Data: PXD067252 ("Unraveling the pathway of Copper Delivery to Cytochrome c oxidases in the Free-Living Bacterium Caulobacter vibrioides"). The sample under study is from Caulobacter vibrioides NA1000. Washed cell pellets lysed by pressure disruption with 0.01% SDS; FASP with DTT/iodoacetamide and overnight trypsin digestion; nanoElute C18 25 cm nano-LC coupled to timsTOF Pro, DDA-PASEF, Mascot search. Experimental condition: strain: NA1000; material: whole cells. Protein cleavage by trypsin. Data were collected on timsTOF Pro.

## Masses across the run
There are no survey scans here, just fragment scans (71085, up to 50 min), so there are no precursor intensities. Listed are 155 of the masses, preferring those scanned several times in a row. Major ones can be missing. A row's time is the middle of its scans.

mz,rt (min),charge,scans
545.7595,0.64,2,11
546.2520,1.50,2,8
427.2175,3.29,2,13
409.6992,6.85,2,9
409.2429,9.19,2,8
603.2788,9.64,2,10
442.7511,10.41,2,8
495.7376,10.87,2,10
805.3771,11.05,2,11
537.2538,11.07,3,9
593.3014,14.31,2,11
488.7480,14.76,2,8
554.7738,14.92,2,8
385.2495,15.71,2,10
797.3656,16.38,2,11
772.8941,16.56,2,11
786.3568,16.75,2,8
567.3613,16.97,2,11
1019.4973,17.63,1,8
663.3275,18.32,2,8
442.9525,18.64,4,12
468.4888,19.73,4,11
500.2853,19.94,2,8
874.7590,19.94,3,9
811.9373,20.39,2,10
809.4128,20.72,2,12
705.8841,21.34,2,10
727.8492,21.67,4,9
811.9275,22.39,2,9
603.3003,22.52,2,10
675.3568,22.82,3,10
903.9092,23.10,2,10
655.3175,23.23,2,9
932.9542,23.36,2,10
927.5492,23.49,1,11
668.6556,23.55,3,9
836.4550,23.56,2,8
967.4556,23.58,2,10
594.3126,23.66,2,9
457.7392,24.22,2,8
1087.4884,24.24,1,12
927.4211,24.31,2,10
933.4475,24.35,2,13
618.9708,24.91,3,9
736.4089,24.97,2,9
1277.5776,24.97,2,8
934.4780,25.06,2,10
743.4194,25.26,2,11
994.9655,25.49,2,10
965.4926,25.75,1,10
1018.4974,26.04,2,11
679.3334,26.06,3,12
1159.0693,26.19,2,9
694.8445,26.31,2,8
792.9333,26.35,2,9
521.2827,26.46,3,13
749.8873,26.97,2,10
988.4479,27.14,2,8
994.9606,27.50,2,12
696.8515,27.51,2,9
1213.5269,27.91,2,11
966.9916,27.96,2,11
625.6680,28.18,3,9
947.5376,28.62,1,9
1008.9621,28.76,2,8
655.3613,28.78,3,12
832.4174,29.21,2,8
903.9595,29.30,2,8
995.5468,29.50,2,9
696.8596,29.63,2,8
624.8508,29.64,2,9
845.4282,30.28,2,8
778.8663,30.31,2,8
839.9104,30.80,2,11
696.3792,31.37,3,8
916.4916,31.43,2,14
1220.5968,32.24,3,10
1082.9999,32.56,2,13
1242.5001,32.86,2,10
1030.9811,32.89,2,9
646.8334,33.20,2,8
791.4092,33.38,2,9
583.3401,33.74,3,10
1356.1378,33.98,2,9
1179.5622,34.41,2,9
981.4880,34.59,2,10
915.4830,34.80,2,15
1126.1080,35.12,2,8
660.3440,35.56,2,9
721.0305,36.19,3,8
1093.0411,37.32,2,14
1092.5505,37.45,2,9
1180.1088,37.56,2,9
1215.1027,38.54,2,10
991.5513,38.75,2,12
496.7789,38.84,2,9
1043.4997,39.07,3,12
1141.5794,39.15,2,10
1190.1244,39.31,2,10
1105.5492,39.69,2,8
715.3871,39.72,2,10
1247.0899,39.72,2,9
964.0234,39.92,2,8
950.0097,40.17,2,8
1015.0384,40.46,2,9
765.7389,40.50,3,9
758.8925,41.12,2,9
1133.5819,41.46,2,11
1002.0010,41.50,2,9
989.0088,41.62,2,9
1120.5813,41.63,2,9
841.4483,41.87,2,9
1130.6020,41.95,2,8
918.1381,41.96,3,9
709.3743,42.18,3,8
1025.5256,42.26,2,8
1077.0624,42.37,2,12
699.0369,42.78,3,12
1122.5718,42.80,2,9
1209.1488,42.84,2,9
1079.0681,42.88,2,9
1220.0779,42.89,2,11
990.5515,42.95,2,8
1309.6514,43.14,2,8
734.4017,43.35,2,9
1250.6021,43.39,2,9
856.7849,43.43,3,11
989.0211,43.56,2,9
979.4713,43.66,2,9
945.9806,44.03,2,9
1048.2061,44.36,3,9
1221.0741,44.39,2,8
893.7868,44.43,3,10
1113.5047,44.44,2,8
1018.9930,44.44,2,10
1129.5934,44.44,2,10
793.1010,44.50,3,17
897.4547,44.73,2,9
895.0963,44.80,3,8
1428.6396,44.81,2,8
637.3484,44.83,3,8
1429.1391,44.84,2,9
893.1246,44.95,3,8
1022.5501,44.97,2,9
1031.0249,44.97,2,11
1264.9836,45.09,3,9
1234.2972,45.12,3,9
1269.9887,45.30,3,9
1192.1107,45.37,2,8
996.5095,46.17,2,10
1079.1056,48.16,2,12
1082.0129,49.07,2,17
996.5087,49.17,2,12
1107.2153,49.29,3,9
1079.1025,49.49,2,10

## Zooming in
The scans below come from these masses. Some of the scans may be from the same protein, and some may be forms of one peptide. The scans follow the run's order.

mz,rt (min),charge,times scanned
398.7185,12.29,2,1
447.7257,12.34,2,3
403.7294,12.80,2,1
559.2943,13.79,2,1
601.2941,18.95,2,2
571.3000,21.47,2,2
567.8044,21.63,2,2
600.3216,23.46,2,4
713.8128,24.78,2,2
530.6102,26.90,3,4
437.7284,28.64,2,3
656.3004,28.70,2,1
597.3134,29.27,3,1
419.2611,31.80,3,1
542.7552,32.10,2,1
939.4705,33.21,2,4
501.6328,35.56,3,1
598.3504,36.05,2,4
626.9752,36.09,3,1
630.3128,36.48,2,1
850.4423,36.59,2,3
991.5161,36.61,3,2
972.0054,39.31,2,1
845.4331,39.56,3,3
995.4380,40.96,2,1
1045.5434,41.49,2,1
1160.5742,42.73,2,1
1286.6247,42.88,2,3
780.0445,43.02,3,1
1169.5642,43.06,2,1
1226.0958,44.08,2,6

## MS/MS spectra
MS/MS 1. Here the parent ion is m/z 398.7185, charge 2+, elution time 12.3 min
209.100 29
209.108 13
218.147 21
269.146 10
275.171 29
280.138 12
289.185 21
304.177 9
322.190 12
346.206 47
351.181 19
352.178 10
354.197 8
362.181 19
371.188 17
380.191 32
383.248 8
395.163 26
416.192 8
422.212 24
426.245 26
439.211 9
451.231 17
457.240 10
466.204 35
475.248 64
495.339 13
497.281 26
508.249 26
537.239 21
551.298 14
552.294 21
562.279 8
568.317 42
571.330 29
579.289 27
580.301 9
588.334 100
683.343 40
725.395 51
Best match: AHGSSPIK
How sure: 30%
Lower-ranked matches: none in contention
Ion assignments:
588.33 y6
725.40 y7
209.10 b2
537.24 b6
354.20 y7-H2O++

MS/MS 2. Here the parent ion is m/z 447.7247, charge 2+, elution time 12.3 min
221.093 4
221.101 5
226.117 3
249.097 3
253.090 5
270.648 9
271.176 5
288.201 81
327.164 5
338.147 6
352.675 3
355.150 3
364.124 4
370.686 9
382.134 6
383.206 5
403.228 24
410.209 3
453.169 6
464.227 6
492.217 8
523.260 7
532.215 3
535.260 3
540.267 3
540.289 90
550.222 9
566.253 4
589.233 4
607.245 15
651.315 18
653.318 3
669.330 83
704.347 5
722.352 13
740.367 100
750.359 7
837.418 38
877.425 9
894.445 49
Best match: GPAEHDLR
How sure: 99%
Lower-ranked matches: none in contention
Ion assignments:
288.20 y2
403.23 y3
540.29 y4
270.65 y4++
669.33 y5
740.37 y6
370.69 y6++
837.42 y7
226.12 b3
492.22 b5
607.25 b6
271.18 y2-NH3
523.26 y4-NH3
651.32 y5-H2O
722.35 y6-H2O
410.21 y7-H2O++
589.23 b6-H2O
464.23 a5
894.45 prec
253.09 internal HD
338.15 internal AEH
364.12 internal EHD-H2O
382.13 internal EHD
453.17 internal AEHD
550.22 internal PAEHD

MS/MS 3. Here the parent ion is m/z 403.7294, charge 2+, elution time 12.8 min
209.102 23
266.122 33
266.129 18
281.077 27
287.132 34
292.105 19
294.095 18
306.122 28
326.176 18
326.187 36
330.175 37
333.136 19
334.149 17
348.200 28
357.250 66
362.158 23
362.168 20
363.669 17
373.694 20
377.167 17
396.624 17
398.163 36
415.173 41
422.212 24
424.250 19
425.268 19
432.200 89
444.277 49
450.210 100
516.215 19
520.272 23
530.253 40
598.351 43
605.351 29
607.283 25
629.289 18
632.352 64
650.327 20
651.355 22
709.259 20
Best match: AHGPSPIK
How sure: 85%
Lower-ranked matches: none in contention
Ion assignments:
357.25 y3
444.28 y4
598.35 y6
209.10 b2
266.12 b3
450.21 b5
432.20 b5-H2O
422.21 a5

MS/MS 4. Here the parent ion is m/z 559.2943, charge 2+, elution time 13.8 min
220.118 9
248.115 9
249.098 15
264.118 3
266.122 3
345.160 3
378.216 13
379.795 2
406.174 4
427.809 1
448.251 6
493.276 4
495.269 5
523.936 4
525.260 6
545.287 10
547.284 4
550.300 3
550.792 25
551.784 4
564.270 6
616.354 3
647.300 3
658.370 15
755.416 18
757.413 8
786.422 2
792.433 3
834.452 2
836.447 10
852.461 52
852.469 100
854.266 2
Best match: QHPPLANANR
How sure: 99%
Lower-ranked matches: none in contention
Ion assignments:
545.29 y5
658.37 y6
755.42 y7
378.22 y7++
852.47 y8
495.27 y9++
266.12 b2
248.12 b2-H2O
249.10 b2-NH3
345.16 b3-H2O
550.30 prec-H2O++
550.79 prec-NH3++
493.28 internal PPLAN

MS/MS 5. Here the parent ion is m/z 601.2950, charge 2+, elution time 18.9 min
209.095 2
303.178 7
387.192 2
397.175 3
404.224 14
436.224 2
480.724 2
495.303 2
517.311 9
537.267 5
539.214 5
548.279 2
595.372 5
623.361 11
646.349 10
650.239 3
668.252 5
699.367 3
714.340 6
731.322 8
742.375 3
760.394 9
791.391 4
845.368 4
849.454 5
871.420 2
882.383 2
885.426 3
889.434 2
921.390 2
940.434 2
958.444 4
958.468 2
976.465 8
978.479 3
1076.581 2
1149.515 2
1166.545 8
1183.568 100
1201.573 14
Best match: QPSENELTGAR
How sure: 99%
Lower-ranked matches: none in contention
Ion assignments:
303.18 y3
404.22 y4
517.31 y5
646.35 y6
760.39 y7
889.43 y8
976.47 y9
537.27 y10++
387.19 y4-NH3
742.38 y7-H2O
871.42 y8-H2O
436.22 y8-H2O++
958.47 y9-H2O
209.10 b2-NH3
539.21 b5-NH3
668.25 b6-NH3
882.38 b8-NH3
1201.57 prec

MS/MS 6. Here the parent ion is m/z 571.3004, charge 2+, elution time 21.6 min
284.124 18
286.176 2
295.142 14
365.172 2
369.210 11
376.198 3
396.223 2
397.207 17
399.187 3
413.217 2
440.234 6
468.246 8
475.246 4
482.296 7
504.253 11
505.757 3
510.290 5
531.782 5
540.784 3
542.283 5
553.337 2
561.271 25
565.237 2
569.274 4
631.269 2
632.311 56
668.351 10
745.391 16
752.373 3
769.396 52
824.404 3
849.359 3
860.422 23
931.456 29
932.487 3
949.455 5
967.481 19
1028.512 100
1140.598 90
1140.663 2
Best match: IPADIAGSGQGR
How sure: 99%
Lower-ranked matches: none in contention
Ion assignments:
504.25 y5
561.27 y6
632.31 y7
745.39 y8
860.42 y9
931.46 y10
1028.51 y11
397.21 b4
510.29 b5
967.48 b11
505.76 y11-H2O++
369.21 a4
482.30 a5
284.12 internal PAD
468.25 internal PADIA

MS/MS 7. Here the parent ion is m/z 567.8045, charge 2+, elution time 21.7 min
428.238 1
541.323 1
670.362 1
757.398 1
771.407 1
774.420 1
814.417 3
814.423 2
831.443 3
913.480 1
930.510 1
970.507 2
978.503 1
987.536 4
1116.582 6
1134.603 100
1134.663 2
Best match: FGVGSEINRR
How sure: 90%
Lower-ranked matches: none in contention
Ion assignments:
774.42 y6
831.44 y7
930.51 y8
987.54 y9
428.24 y3-NH3
541.32 y4-NH3
670.36 y5-NH3
757.40 y6-NH3
814.42 y7-NH3
913.48 y8-NH3
970.51 y9-NH3
1134.60 prec

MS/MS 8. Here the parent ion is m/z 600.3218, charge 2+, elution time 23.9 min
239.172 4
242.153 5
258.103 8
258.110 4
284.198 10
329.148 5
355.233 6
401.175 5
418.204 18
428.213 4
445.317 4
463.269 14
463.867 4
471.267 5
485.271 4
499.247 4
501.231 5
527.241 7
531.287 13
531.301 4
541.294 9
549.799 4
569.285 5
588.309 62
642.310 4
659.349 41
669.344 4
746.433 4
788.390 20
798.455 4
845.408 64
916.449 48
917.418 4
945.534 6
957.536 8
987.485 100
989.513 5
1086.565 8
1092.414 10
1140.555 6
Best match: IVAAGEAGIADGR
How sure: 99%
Lower-ranked matches: none in contention
Ion assignments:
418.20 y4
531.29 y5
588.31 y6
659.35 y7
788.39 y8
845.41 y9
916.45 y10
987.49 y11
1086.57 y12
284.20 b3
355.23 b4
541.29 b6
669.34 b8
401.18 y4-NH3
642.31 y7-NH3
258.11 internal AGE
329.15 internal AAGE

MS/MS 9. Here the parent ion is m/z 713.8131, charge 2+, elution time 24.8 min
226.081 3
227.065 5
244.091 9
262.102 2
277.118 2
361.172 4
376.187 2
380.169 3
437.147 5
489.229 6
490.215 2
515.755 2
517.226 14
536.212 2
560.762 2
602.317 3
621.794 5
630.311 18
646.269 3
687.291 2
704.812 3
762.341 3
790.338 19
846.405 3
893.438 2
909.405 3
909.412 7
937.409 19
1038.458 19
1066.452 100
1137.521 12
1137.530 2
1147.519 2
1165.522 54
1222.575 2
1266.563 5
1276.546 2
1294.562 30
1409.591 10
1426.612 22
Best match: GGQHHIC(cam)FEVEN
How sure: 99%
Lower-ranked matches: none in contention
Ion assignments:
262.10 y2
361.17 y3
490.22 y4
380.17 b4
517.23 b5
630.31 b6
790.34 b7
937.41 b8
1066.45 b9
1165.52 b10
1294.56 b11
244.09 y2-H2O
226.08 b3-NH3
1147.52 b10-H2O
1276.55 b11-H2O
489.23 a5
602.32 a6
762.34 a7
909.41 a8
1038.46 a9
1137.52 a10
1266.56 a11
704.81 prec-H2O++
1426.61 prec
277.12 internal FE
376.19 internal FEV
437.15 internal C(cam)FE

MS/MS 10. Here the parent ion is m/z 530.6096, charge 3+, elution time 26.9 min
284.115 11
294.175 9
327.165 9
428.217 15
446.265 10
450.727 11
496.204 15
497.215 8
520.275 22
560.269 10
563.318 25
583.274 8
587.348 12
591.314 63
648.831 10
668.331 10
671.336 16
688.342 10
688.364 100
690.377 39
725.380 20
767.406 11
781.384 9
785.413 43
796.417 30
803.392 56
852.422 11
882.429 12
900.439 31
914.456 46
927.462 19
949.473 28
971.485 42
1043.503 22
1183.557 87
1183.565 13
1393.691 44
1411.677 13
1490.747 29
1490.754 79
Best match: VPPLPDAPDPSDKNK
How sure: 99%
Lower-ranked matches: none in contention
Ion assignments:
591.31 y5
688.36 y6
803.39 y7
900.44 y8
450.73 y8++
971.49 y9
1183.56 y11
648.83 y12++
1393.69 y13
1490.75 y14
690.38 b7
671.34 y6-NH3
882.43 y8-H2O
583.27 y11-H2O++
688.34 y13-H2O++
1183.57 b12-H2O
428.22 internal PSDK
496.20 internal PDAPD
520.28 internal PPLPD

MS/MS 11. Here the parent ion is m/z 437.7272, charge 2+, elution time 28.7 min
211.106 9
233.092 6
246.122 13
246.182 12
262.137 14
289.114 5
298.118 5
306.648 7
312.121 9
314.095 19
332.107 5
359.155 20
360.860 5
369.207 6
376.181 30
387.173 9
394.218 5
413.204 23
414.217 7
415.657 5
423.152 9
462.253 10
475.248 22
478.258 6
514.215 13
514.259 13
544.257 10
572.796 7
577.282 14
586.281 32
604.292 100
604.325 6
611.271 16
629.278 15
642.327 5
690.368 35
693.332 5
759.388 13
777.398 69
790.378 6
Best match: PSIDESVK
How sure: 99%
Lower-ranked matches: none in contention
Ion assignments:
246.18 y2
462.25 y4
577.28 y5
690.37 y6
777.40 y7
413.20 b4
629.28 b6
759.39 y7-H2O
611.27 b6-H2O
332.11 internal DES

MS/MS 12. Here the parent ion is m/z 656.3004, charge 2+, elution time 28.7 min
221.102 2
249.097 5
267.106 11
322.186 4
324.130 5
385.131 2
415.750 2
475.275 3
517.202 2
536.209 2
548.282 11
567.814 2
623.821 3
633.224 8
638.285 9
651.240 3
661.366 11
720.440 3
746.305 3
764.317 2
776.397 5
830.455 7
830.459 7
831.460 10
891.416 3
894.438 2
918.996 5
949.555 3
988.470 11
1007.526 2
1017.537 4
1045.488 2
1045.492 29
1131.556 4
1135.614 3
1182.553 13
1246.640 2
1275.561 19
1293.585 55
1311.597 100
Best match: EHGPDDLPEFR
How sure: 99%
Lower-ranked matches: none in contention
Ion assignments:
322.19 y2
548.28 y4
661.37 y5
776.40 y6
891.42 y7
988.47 y8
1045.49 y9
1182.55 y10
267.11 b2
324.13 b3
536.21 b5
651.24 b6
764.32 b7
249.10 b2-H2O
633.22 b6-H2O
746.31 b7-H2O
1311.60 prec

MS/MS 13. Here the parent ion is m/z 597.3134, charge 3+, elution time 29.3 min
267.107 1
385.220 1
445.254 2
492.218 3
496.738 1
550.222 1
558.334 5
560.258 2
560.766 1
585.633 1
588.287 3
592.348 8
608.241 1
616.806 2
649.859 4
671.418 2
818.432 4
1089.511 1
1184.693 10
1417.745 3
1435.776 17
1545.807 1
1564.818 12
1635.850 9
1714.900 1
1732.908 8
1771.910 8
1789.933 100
Compared with scan 2, the neutral mass is about 895.48 Da heavier. The peaks in common include scan 2's b5. Shifted by that mass, divided by the ion's charge: scan 2's y4 to 1435.78 (y12 here), y5 to 1564.82 (y13 here), y6 to 1635.85 (y14 here), y6++ to 818.43 (y14++ here), y7 to 1732.91 (y15 here).
Best match: GPAEHDLRDQIIQAAR
How sure: 99%
Lower-ranked matches: none in contention
Ion assignments:
445.25 y4
558.33 y5
671.42 y6
592.35 y10++
649.86 y11++
1435.78 y12
1564.82 y13
1635.85 y14
818.43 y14++
1732.91 y15
492.22 b5
560.26 b10++
616.81 b11++
1714.90 y15-H2O
1789.93 prec
385.22 internal DLR
550.22 internal PAEHD

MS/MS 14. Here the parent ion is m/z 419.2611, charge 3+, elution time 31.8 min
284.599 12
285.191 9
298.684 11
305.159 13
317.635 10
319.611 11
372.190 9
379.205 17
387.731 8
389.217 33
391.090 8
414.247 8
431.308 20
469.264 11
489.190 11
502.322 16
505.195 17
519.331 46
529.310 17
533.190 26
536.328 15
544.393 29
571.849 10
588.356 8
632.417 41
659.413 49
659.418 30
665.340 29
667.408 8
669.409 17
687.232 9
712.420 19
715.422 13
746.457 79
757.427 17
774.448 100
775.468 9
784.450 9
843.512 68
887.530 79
Best match: LAAILDDLKKR
How sure: 99%
Lower-ranked matches: none in contention
Ion assignments:
431.31 y3
544.39 y4
659.42 y5
774.45 y6
387.73 y6++
887.53 y7
536.33 y9++
571.85 y10++
757.43 y6-NH3

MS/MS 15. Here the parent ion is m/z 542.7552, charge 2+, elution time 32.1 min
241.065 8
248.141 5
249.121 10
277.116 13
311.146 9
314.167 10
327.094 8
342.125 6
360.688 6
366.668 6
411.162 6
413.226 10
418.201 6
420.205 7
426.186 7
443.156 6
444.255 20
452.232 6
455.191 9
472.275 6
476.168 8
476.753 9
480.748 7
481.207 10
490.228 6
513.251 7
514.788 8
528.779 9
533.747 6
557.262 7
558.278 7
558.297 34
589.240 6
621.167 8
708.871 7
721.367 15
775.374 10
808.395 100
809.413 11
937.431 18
Best match: FESYNPATR
How sure: 99%
Lower-ranked matches: none in contention
Ion assignments:
444.26 y4
558.30 y5
721.37 y6
808.40 y7
937.43 y8
277.12 b2
249.12 a2
533.75 prec-H2O++

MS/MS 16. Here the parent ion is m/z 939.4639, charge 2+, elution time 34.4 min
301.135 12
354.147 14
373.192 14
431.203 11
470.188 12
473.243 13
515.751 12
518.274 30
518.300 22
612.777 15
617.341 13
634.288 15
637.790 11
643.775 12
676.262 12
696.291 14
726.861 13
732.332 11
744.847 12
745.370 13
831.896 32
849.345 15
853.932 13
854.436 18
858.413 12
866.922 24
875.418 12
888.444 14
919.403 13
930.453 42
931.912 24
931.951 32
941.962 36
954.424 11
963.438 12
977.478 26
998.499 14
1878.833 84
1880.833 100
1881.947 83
Best match: NGPDEAHQLLWVYHAK
How sure: 90%
Lower-ranked matches: none in contention
Ion assignments:
518.27 y4
617.34 y5
853.93 y14++
849.35 b8
930.45 prec-H2O++
854.44 y14++ M+1

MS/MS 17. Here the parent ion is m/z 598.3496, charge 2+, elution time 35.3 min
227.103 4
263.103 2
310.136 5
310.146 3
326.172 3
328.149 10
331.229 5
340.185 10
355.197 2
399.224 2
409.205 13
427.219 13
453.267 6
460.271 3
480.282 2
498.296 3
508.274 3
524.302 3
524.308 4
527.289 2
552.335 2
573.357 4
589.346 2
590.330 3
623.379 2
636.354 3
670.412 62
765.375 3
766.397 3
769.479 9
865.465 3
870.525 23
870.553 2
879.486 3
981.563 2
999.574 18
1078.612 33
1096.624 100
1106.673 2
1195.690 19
Best match: VPETVPLEIAK
How sure: 99%
Lower-ranked matches: none in contention
Ion assignments:
331.23 y3
460.27 y4
573.36 y5
670.41 y6
769.48 y7
870.53 y8
999.57 y9
1096.62 y10
326.17 b3
427.22 b4
865.47 b8
981.56 y9-H2O
1078.61 y10-H2O
409.21 b4-H2O
508.27 b5-H2O
399.22 a4
589.35 prec-H2O++
1195.69 prec
227.10 internal PE
310.14 internal PET-H2O
328.15 internal PET
340.19 internal PLE
453.27 internal PLEI
524.31 internal PLEIA

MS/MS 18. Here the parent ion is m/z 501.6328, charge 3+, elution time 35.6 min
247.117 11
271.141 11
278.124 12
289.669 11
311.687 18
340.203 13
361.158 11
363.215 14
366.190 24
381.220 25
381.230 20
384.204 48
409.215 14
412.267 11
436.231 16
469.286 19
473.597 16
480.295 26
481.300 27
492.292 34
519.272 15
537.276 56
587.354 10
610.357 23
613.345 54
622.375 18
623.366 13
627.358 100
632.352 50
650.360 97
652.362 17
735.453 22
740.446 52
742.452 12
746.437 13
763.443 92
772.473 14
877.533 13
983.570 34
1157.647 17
Best match: IGAHGTLIIFVHPK
How sure: 99%
Lower-ranked matches: none in contention
Ion assignments:
381.22 y3
480.30 y4
627.36 y5
740.45 y6
436.23 b5
537.28 b6
650.36 b7
763.44 b8
363.22 y3-H2O
622.38 y11-H2O++
519.27 b6-H2O
632.35 b7-H2O
735.45 a8
384.20 internal FVH
409.22 internal HGTL

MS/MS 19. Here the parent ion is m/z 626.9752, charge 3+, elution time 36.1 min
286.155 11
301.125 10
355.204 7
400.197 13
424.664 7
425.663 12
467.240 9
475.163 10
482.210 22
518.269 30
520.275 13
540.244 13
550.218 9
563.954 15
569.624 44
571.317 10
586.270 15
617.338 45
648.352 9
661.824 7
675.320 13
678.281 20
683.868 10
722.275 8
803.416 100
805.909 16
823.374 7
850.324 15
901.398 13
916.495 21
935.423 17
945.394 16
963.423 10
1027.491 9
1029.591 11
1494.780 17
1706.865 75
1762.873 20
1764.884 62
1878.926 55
Relative to scan 16, the neutral mass is about 0.99 Da heavier. Recurring here: scan 16's y4 and y5. Shifted by that mass: that scan's b8 to 850.32.
Best match: NGPDEAHQ(deam)LLWVYHAK
How sure: 50%
Lower-ranked matches: N(deam)GPDEAHQLLWVYHAK 40%
Ion assignments under the best match:
355.20 y3
518.27 y4
617.34 y5
803.42 y6
916.50 y7
1029.59 y8
648.35 y10++
683.87 y11++
805.91 y13++
1764.88 y15
850.32 b8
425.66 b8++
963.42 b9
482.21 b9++
571.32 y9-NH3++
945.39 b9-H2O
935.42 a9
286.16 internal WV
400.20 internal VYH

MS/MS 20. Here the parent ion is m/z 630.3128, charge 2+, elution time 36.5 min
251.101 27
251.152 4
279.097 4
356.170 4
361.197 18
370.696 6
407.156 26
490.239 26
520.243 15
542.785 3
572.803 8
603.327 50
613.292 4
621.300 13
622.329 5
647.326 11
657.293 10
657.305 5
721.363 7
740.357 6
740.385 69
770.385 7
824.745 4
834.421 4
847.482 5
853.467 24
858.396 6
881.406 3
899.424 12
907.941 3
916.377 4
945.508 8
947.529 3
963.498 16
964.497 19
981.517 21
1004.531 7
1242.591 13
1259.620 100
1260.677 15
Best match: DYQLHLEWR
How sure: 99%
Lower-ranked matches: none in contention
Ion assignments:
361.20 y2
490.24 y3
603.33 y4
740.39 y5
370.70 y5++
853.47 y6
981.52 y7
572.80 y8++
279.10 b2
407.16 b3
520.24 b4
657.29 b5
770.39 b6
899.42 b7
963.50 y7-H2O
964.50 y7-NH3
881.41 b7-H2O
251.10 a2
621.30 prec-H2O++
1259.62 prec
251.15 internal LH

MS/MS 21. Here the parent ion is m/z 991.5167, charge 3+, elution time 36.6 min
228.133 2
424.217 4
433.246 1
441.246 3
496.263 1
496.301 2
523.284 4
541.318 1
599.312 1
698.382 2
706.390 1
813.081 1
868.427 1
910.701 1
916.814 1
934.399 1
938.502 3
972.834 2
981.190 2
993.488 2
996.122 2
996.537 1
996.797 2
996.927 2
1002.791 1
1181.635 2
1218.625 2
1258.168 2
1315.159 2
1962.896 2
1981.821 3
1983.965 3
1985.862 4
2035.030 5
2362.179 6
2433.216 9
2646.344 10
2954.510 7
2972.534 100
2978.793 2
Best match: GAVVNVASIEGLQGHHHSQLGTIAYNTAK
How sure: 90%
Lower-ranked matches: none in contention
Ion assignments:
433.25 y4
938.50 y9
2362.18 y22
2433.22 y23
2646.34 y25
228.13 b3
441.25 b5
698.38 b8
2035.03 b20
1315.16 y25-NH3++
424.22 b5-NH3
523.28 b6-NH3
2972.53 prec

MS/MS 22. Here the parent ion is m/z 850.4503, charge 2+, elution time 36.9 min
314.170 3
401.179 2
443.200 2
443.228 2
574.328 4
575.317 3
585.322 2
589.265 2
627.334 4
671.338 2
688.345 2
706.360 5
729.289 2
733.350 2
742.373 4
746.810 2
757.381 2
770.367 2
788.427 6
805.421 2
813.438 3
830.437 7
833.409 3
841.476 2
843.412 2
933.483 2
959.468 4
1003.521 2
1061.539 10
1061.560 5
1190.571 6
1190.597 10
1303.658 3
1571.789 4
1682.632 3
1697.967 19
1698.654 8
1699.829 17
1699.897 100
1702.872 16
Best match: KQGELDAAVAALTAEGR
How sure: 80%
Lower-ranked matches: IAELEALEGAQINEAK picked at isotope +1 15%
Ion assignments under the best match:
788.43 y8
1571.79 y16
443.23 b4
671.34 b6
742.37 b7
575.32 b12-H2O++
1699.90 prec

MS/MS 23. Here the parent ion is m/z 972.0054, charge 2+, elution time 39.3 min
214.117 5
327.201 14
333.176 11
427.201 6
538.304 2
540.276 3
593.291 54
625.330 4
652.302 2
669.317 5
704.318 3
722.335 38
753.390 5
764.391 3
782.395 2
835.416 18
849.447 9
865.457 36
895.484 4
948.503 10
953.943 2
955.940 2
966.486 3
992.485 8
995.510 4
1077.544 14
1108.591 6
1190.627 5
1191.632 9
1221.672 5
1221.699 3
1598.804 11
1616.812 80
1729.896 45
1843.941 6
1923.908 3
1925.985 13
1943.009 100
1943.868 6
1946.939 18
Best match: VNLPNSQIELIEPYGEK
How sure: 99%
Lower-ranked matches: none in contention
Ion assignments:
333.18 y3
593.29 y5
722.34 y6
835.42 y7
948.50 y8
1077.54 y9
1190.63 y10
1616.81 y14
1729.90 y15
865.46 y15++
1843.94 y16
214.12 b2
327.20 b3
538.30 b5
625.33 b6
753.39 b7
995.51 b9
1108.59 b10
1221.67 b11
704.32 y6-H2O
1598.80 y14-H2O
849.45 b8-NH3
1943.01 prec
540.28 internal PNSQI
669.32 internal PNSQIE

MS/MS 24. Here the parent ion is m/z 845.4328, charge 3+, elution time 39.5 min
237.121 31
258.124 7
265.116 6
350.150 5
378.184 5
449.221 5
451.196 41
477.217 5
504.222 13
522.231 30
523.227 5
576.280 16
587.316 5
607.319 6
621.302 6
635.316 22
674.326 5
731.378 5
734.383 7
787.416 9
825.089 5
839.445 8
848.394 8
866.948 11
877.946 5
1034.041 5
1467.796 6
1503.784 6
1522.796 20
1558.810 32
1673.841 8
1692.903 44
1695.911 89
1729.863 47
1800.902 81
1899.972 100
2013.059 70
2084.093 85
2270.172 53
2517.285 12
Best match: TYWAIVAGNPHPTEGVMELHLAK
How sure: 90%
Lower-ranked matches: none in contention
Ion assignments:
731.38 y13++
1558.81 y14
1729.86 y16
1800.90 y17
1899.97 y18
2013.06 y19
2084.09 y20
2270.17 y21
265.12 b2
451.20 b3
522.23 b4
635.32 b5
734.38 b6
1034.04 y20-NH3++
504.22 b4-H2O
787.42 b7-H2O
237.12 a2
607.32 a5
258.12 internal WA
350.15 internal YW

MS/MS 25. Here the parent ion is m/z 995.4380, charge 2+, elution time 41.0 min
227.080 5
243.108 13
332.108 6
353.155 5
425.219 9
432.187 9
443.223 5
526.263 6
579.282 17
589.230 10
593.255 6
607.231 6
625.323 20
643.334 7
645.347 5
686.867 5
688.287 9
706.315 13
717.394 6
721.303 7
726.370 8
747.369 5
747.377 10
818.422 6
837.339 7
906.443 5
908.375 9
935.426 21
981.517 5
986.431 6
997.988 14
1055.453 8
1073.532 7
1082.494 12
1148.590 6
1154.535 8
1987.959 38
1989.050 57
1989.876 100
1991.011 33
Best match: FGADSEVMAFGMPAYGDPK
How sure: 90%
Lower-ranked matches: none in contention
Ion assignments:
579.28 y5
747.37 y7
935.43 y9
1082.49 y10
607.23 b6
706.32 b7
837.34 b8
908.38 b9
1055.45 b10
589.23 b6-H2O
688.29 b7-H2O
986.43 prec-H2O++
1989.88 prec
332.11 internal DSE

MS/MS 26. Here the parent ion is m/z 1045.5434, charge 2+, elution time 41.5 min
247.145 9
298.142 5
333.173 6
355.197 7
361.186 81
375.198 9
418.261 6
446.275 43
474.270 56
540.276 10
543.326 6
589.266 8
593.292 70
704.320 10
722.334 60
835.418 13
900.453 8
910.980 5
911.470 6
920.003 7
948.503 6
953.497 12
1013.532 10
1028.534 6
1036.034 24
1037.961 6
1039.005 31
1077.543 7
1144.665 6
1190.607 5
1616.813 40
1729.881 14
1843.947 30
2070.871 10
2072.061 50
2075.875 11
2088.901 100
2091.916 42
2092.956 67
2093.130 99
Against scan 23, this peptide measures about 147.08 Da heavier. Recurring here: scan 23's y5, y6, y7, y8, y9, y14, y15 and y16. Moved by the same mass: that scan's b2 to 361.19 (b3 here), b3 to 474.27 (b4 here), b7 to 900.45 (b8 here).
Best match: FVNLPNSQIELIEPYGEK
How sure: 99%
Lower-ranked matches: none in contention
Ion assignments:
333.17 y3
593.29 y5
722.33 y6
835.42 y7
948.50 y8
1077.54 y9
1616.81 y14
1729.88 y15
1843.95 y16
247.15 b2
361.19 b3
474.27 b4
900.45 b8
1013.53 b9
704.32 y6-H2O
446.28 a4
540.28 internal PNSQI

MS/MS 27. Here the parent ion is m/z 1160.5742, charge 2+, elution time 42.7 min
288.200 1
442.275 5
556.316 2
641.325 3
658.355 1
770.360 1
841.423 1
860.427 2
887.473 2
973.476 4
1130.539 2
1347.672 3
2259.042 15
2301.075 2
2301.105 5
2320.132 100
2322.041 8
Best match: SPLANSAFANPTFDSPFNPGLR
How sure: 90%
Lower-ranked matches: none in contention
Ion assignments:
288.20 y2
442.28 y4
556.32 y5
887.47 y8
1347.67 y12
641.33 b7
973.48 b10
841.42 b9-H2O
2320.13 prec

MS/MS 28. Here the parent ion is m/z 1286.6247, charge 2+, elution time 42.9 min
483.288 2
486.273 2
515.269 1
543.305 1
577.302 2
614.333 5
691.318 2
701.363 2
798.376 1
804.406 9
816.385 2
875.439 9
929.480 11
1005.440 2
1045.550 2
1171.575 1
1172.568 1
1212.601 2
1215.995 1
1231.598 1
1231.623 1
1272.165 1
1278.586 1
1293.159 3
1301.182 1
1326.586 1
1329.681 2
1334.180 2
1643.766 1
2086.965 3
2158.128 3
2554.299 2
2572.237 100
Best match: MVAALGASDLPDAEADAVALDC(cam)LQR
How sure: 99%
Lower-ranked matches: none in contention
Ion assignments:
691.32 y5
804.41 y6
875.44 y7
1045.55 y9
1231.60 y11
1643.77 y15
2086.97 y20
1171.58 y23++
486.27 b5
543.31 b6
614.33 b7
701.36 b8
816.39 b9
929.48 b10
1212.60 b13
798.38 b9-H2O
2572.24 prec

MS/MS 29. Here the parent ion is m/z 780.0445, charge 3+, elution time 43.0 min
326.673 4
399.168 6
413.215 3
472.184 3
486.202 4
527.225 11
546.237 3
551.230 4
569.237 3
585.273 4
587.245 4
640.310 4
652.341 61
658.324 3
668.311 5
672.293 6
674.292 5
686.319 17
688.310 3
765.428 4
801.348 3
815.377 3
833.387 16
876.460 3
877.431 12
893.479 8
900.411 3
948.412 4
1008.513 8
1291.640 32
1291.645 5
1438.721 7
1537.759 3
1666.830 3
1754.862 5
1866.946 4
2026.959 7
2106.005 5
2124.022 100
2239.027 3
Best match: VDPC(cam)LSEVFPWDQIPAAHEK
How sure: 99%
Lower-ranked matches: none in contention
Ion assignments:
413.22 y3
652.34 y6
326.67 y6++
765.43 y7
893.48 y8
1008.51 y9
1291.65 y11
1438.72 y12
1537.76 y13
1666.83 y14
877.43 y15++
1866.95 y16
2026.96 y17
2124.02 y18
2239.03 y19
472.18 b4
585.27 b5
672.29 b6
801.35 b7
900.41 b8
876.46 y8-NH3
2106.01 y18-H2O
399.17 internal PWD
486.20 internal DPC(cam)L
527.23 internal PWDQ
546.24 internal FPWD
587.25 internal PC(cam)LSE
640.31 internal PWDQI
686.32 internal PC(cam)LSEV

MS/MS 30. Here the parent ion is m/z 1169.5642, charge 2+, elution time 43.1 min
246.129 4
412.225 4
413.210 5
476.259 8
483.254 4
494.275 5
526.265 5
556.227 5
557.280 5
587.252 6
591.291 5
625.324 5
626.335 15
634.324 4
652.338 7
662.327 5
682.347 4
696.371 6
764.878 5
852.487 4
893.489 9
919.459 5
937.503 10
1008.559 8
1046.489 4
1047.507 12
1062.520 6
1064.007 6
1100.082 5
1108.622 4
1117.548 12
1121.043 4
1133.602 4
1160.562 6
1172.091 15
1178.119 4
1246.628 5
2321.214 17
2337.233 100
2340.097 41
The same neutral mass as scan 29, at another charge and at about the same time. The peaks in common include that scan's y3, y6 and y8.
Best match: VDPC(cam)LSEVFPWDQIPAAHEK
How sure: 60%
Lower-ranked matches: none in contention
Ion assignments:
413.21 y3
652.34 y6
893.49 y8
1062.52 y18++
634.32 y6-H2O
1160.56 prec-H2O++

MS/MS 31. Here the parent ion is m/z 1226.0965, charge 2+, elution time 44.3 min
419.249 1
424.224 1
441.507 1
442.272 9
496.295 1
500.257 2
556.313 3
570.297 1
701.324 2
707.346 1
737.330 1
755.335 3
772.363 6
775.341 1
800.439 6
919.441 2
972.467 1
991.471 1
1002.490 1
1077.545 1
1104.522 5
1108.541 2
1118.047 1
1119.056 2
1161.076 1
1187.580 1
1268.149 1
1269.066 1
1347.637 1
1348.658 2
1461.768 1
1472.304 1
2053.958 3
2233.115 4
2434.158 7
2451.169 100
Compared with scan 27, this peptide measures about 131.04 Da heavier. Recurring here: scan 27's y4 and y5. Shifted by that mass: scan 27's b7 to 772.36 (b8 here), b10 to 1104.52 (b11 here).
Best match: MSPLANSAFANPTFDSPFNPGLR
How sure: 90%
Lower-ranked matches: none in contention
Ion assignments:
442.27 y4
556.31 y5
800.44 y7
1002.49 y9
2233.12 y21
500.26 b5
701.32 b7
772.36 b8
919.44 b9
1104.52 b11
1108.54 y21-NH3++
755.34 b8-NH3
972.47 b10-H2O
2451.17 prec

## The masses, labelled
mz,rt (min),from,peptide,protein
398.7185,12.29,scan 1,AHGSSPIK (only a guess),"a variant or close relative of Endo-1,3-1,4-beta glucanase-related protein (A0A0H3C8R4), if the peptide is right"
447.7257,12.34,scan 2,GPAEHDLR,TetR-family transcriptional regulator (A0A0H3C8D2)
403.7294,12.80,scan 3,AHGPSPIK,"Endo-1,3-1,4-beta glucanase-related protein (A0A0H3C8R4)"
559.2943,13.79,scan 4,QHPPLANANR,"Endo-1,3-1,4-beta glucanase-related protein (A0A0H3C8R4)"
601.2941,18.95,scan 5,QPSENELTGAR,CCNA_00833
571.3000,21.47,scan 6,IPADIAGSGQGR,"Endo-1,3-1,4-beta glucanase-related protein (A0A0H3C8R4)"
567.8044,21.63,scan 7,FGVGSEINRR,Molybdopterin-guanine dinucleotide biosynthesis protein A (A0A0H3C9I1)
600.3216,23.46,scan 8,IVAAGEAGIADGR,TetR-family transcriptional regulator (A0A0H3C8D2)
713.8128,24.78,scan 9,GGQHHIC(cam)FEVEN,Methylmalonyl CoA epimerase (A0A0H3C7Z1)
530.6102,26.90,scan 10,VPPLPDAPDPSDKNK,Pseudouridine synthase (A0A0H3C9P6)
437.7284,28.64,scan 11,PSIDESVK,Methylmalonyl CoA epimerase (A0A0H3C7Z1)
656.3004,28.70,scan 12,EHGPDDLPEFR,Molybdopterin-guanine dinucleotide biosynthesis protein A (A0A0H3C9I1)
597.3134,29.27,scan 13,GPAEHDLRDQIIQAAR,TetR-family transcriptional regulator (A0A0H3C8D2)
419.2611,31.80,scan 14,LAAILDDLKKR,Molybdopterin-guanine dinucleotide biosynthesis protein A (A0A0H3C9I1)
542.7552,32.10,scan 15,FESYNPATR,Molybdopterin-guanine dinucleotide biosynthesis protein A (A0A0H3C9I1)
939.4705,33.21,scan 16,NGPDEAHQLLWVYHAK,dipI
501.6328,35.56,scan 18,IGAHGTLIIFVHPK,Methylmalonyl CoA epimerase (A0A0H3C7Z1)
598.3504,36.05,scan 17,VPETVPLEIAK,CCNA_00833
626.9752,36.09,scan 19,NGPDEAHQ(deam)LLWVYHAK (site uncertain),dipI
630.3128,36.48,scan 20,DYQLHLEWR,"Endo-1,3-1,4-beta glucanase-related protein (A0A0H3C8R4)"
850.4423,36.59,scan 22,KQGELDAAVAALTAEGR (uncertain),"D-xylose 1-dehydrogenase (A0A0H3C943), if the peptide is right"
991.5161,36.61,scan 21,GAVVNVASIEGLQGHHHSQLGTIAYNTAK,D-xylose 1-dehydrogenase (A0A0H3C943)
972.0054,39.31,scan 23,VNLPNSQIELIEPYGEK,Methylmalonyl CoA epimerase (A0A0H3C7Z1)
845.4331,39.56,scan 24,TYWAIVAGNPHPTEGVMELHLAK,Pseudouridine synthase (A0A0H3C9P6)
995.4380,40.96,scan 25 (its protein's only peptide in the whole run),FGADSEVMAFGMPAYGDPK,YdhG-like domain-containing protein (A0A0H3C780) (rests on one peptide)
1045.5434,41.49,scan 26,FVNLPNSQIELIEPYGEK,Methylmalonyl CoA epimerase (A0A0H3C7Z1)
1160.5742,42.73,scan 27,SPLANSAFANPTFDSPFNPGLR,Uncharacterized protein (A0A0H3CAT4)
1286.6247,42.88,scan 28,MVAALGASDLPDAEADAVALDC(cam)LQR,FepC-type transporter protein (A0A0H3C7H8)
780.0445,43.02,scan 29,VDPC(cam)LSEVFPWDQIPAAHEK,Alcohol dehydrogenase (A0A0H3CCH1)
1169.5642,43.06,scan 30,VDPC(cam)LSEVFPWDQIPAAHEK (uncertain),"Alcohol dehydrogenase (A0A0H3CCH1), if the peptide is right"
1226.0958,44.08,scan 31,MSPLANSAFANPTFDSPFNPGLR,Uncharacterized protein (A0A0H3CAT4)

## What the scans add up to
- Scans 2, 8 and 13: 3 peptides of TetR-family transcriptional regulator (CCNA_01864, A0A0H3C8D2). These scans cover residues 15-30 and 79-91 of its 207 residues.
- Scans 3, 4, 6 and 20: 4 peptides of Endo-1,3-1,4-beta glucanase-related protein (CCNA_01698, A0A0H3C8R4). These scans cover residues 102-122, 163-172 and 230-237 of its 261 residues. Scan 1 may belong here too.
- Scans 5 and 17: 2 peptides of NAD(P)H dehydrogenase (quinone) (CCNA_00833, B8H1H5). These scans cover residues 38-48 and 174-184 of its 199 residues.
- Scans 7, 12, 14 and 15: 4 peptides of Molybdopterin-guanine dinucleotide biosynthesis protein A (CCNA_02098, A0A0H3C9I1). These scans cover residues 41-49, 56-66, 118-127 and 154-164 of its 298 residues.
- Scans 9, 11, 18, 23 and 26: 5 peptides of Methylmalonyl CoA epimerase (CCNA_02011, A0A0H3C7Z1). These scans cover residues 13-20, 46-63, 76-87 and 108-121 of its 139 residues.
- Scans 10 and 24: 2 peptides of Pseudouridine synthase (CCNA_02059, A0A0H3C9P6). These scans cover residues 66-80 and 173-195 of its 331 residues.
- Scans 27 and 31: 2 peptides of Uncharacterized protein (CCNA_03118, A0A0H3CAT4). These scans cover residues 1-23 of its 79 residues.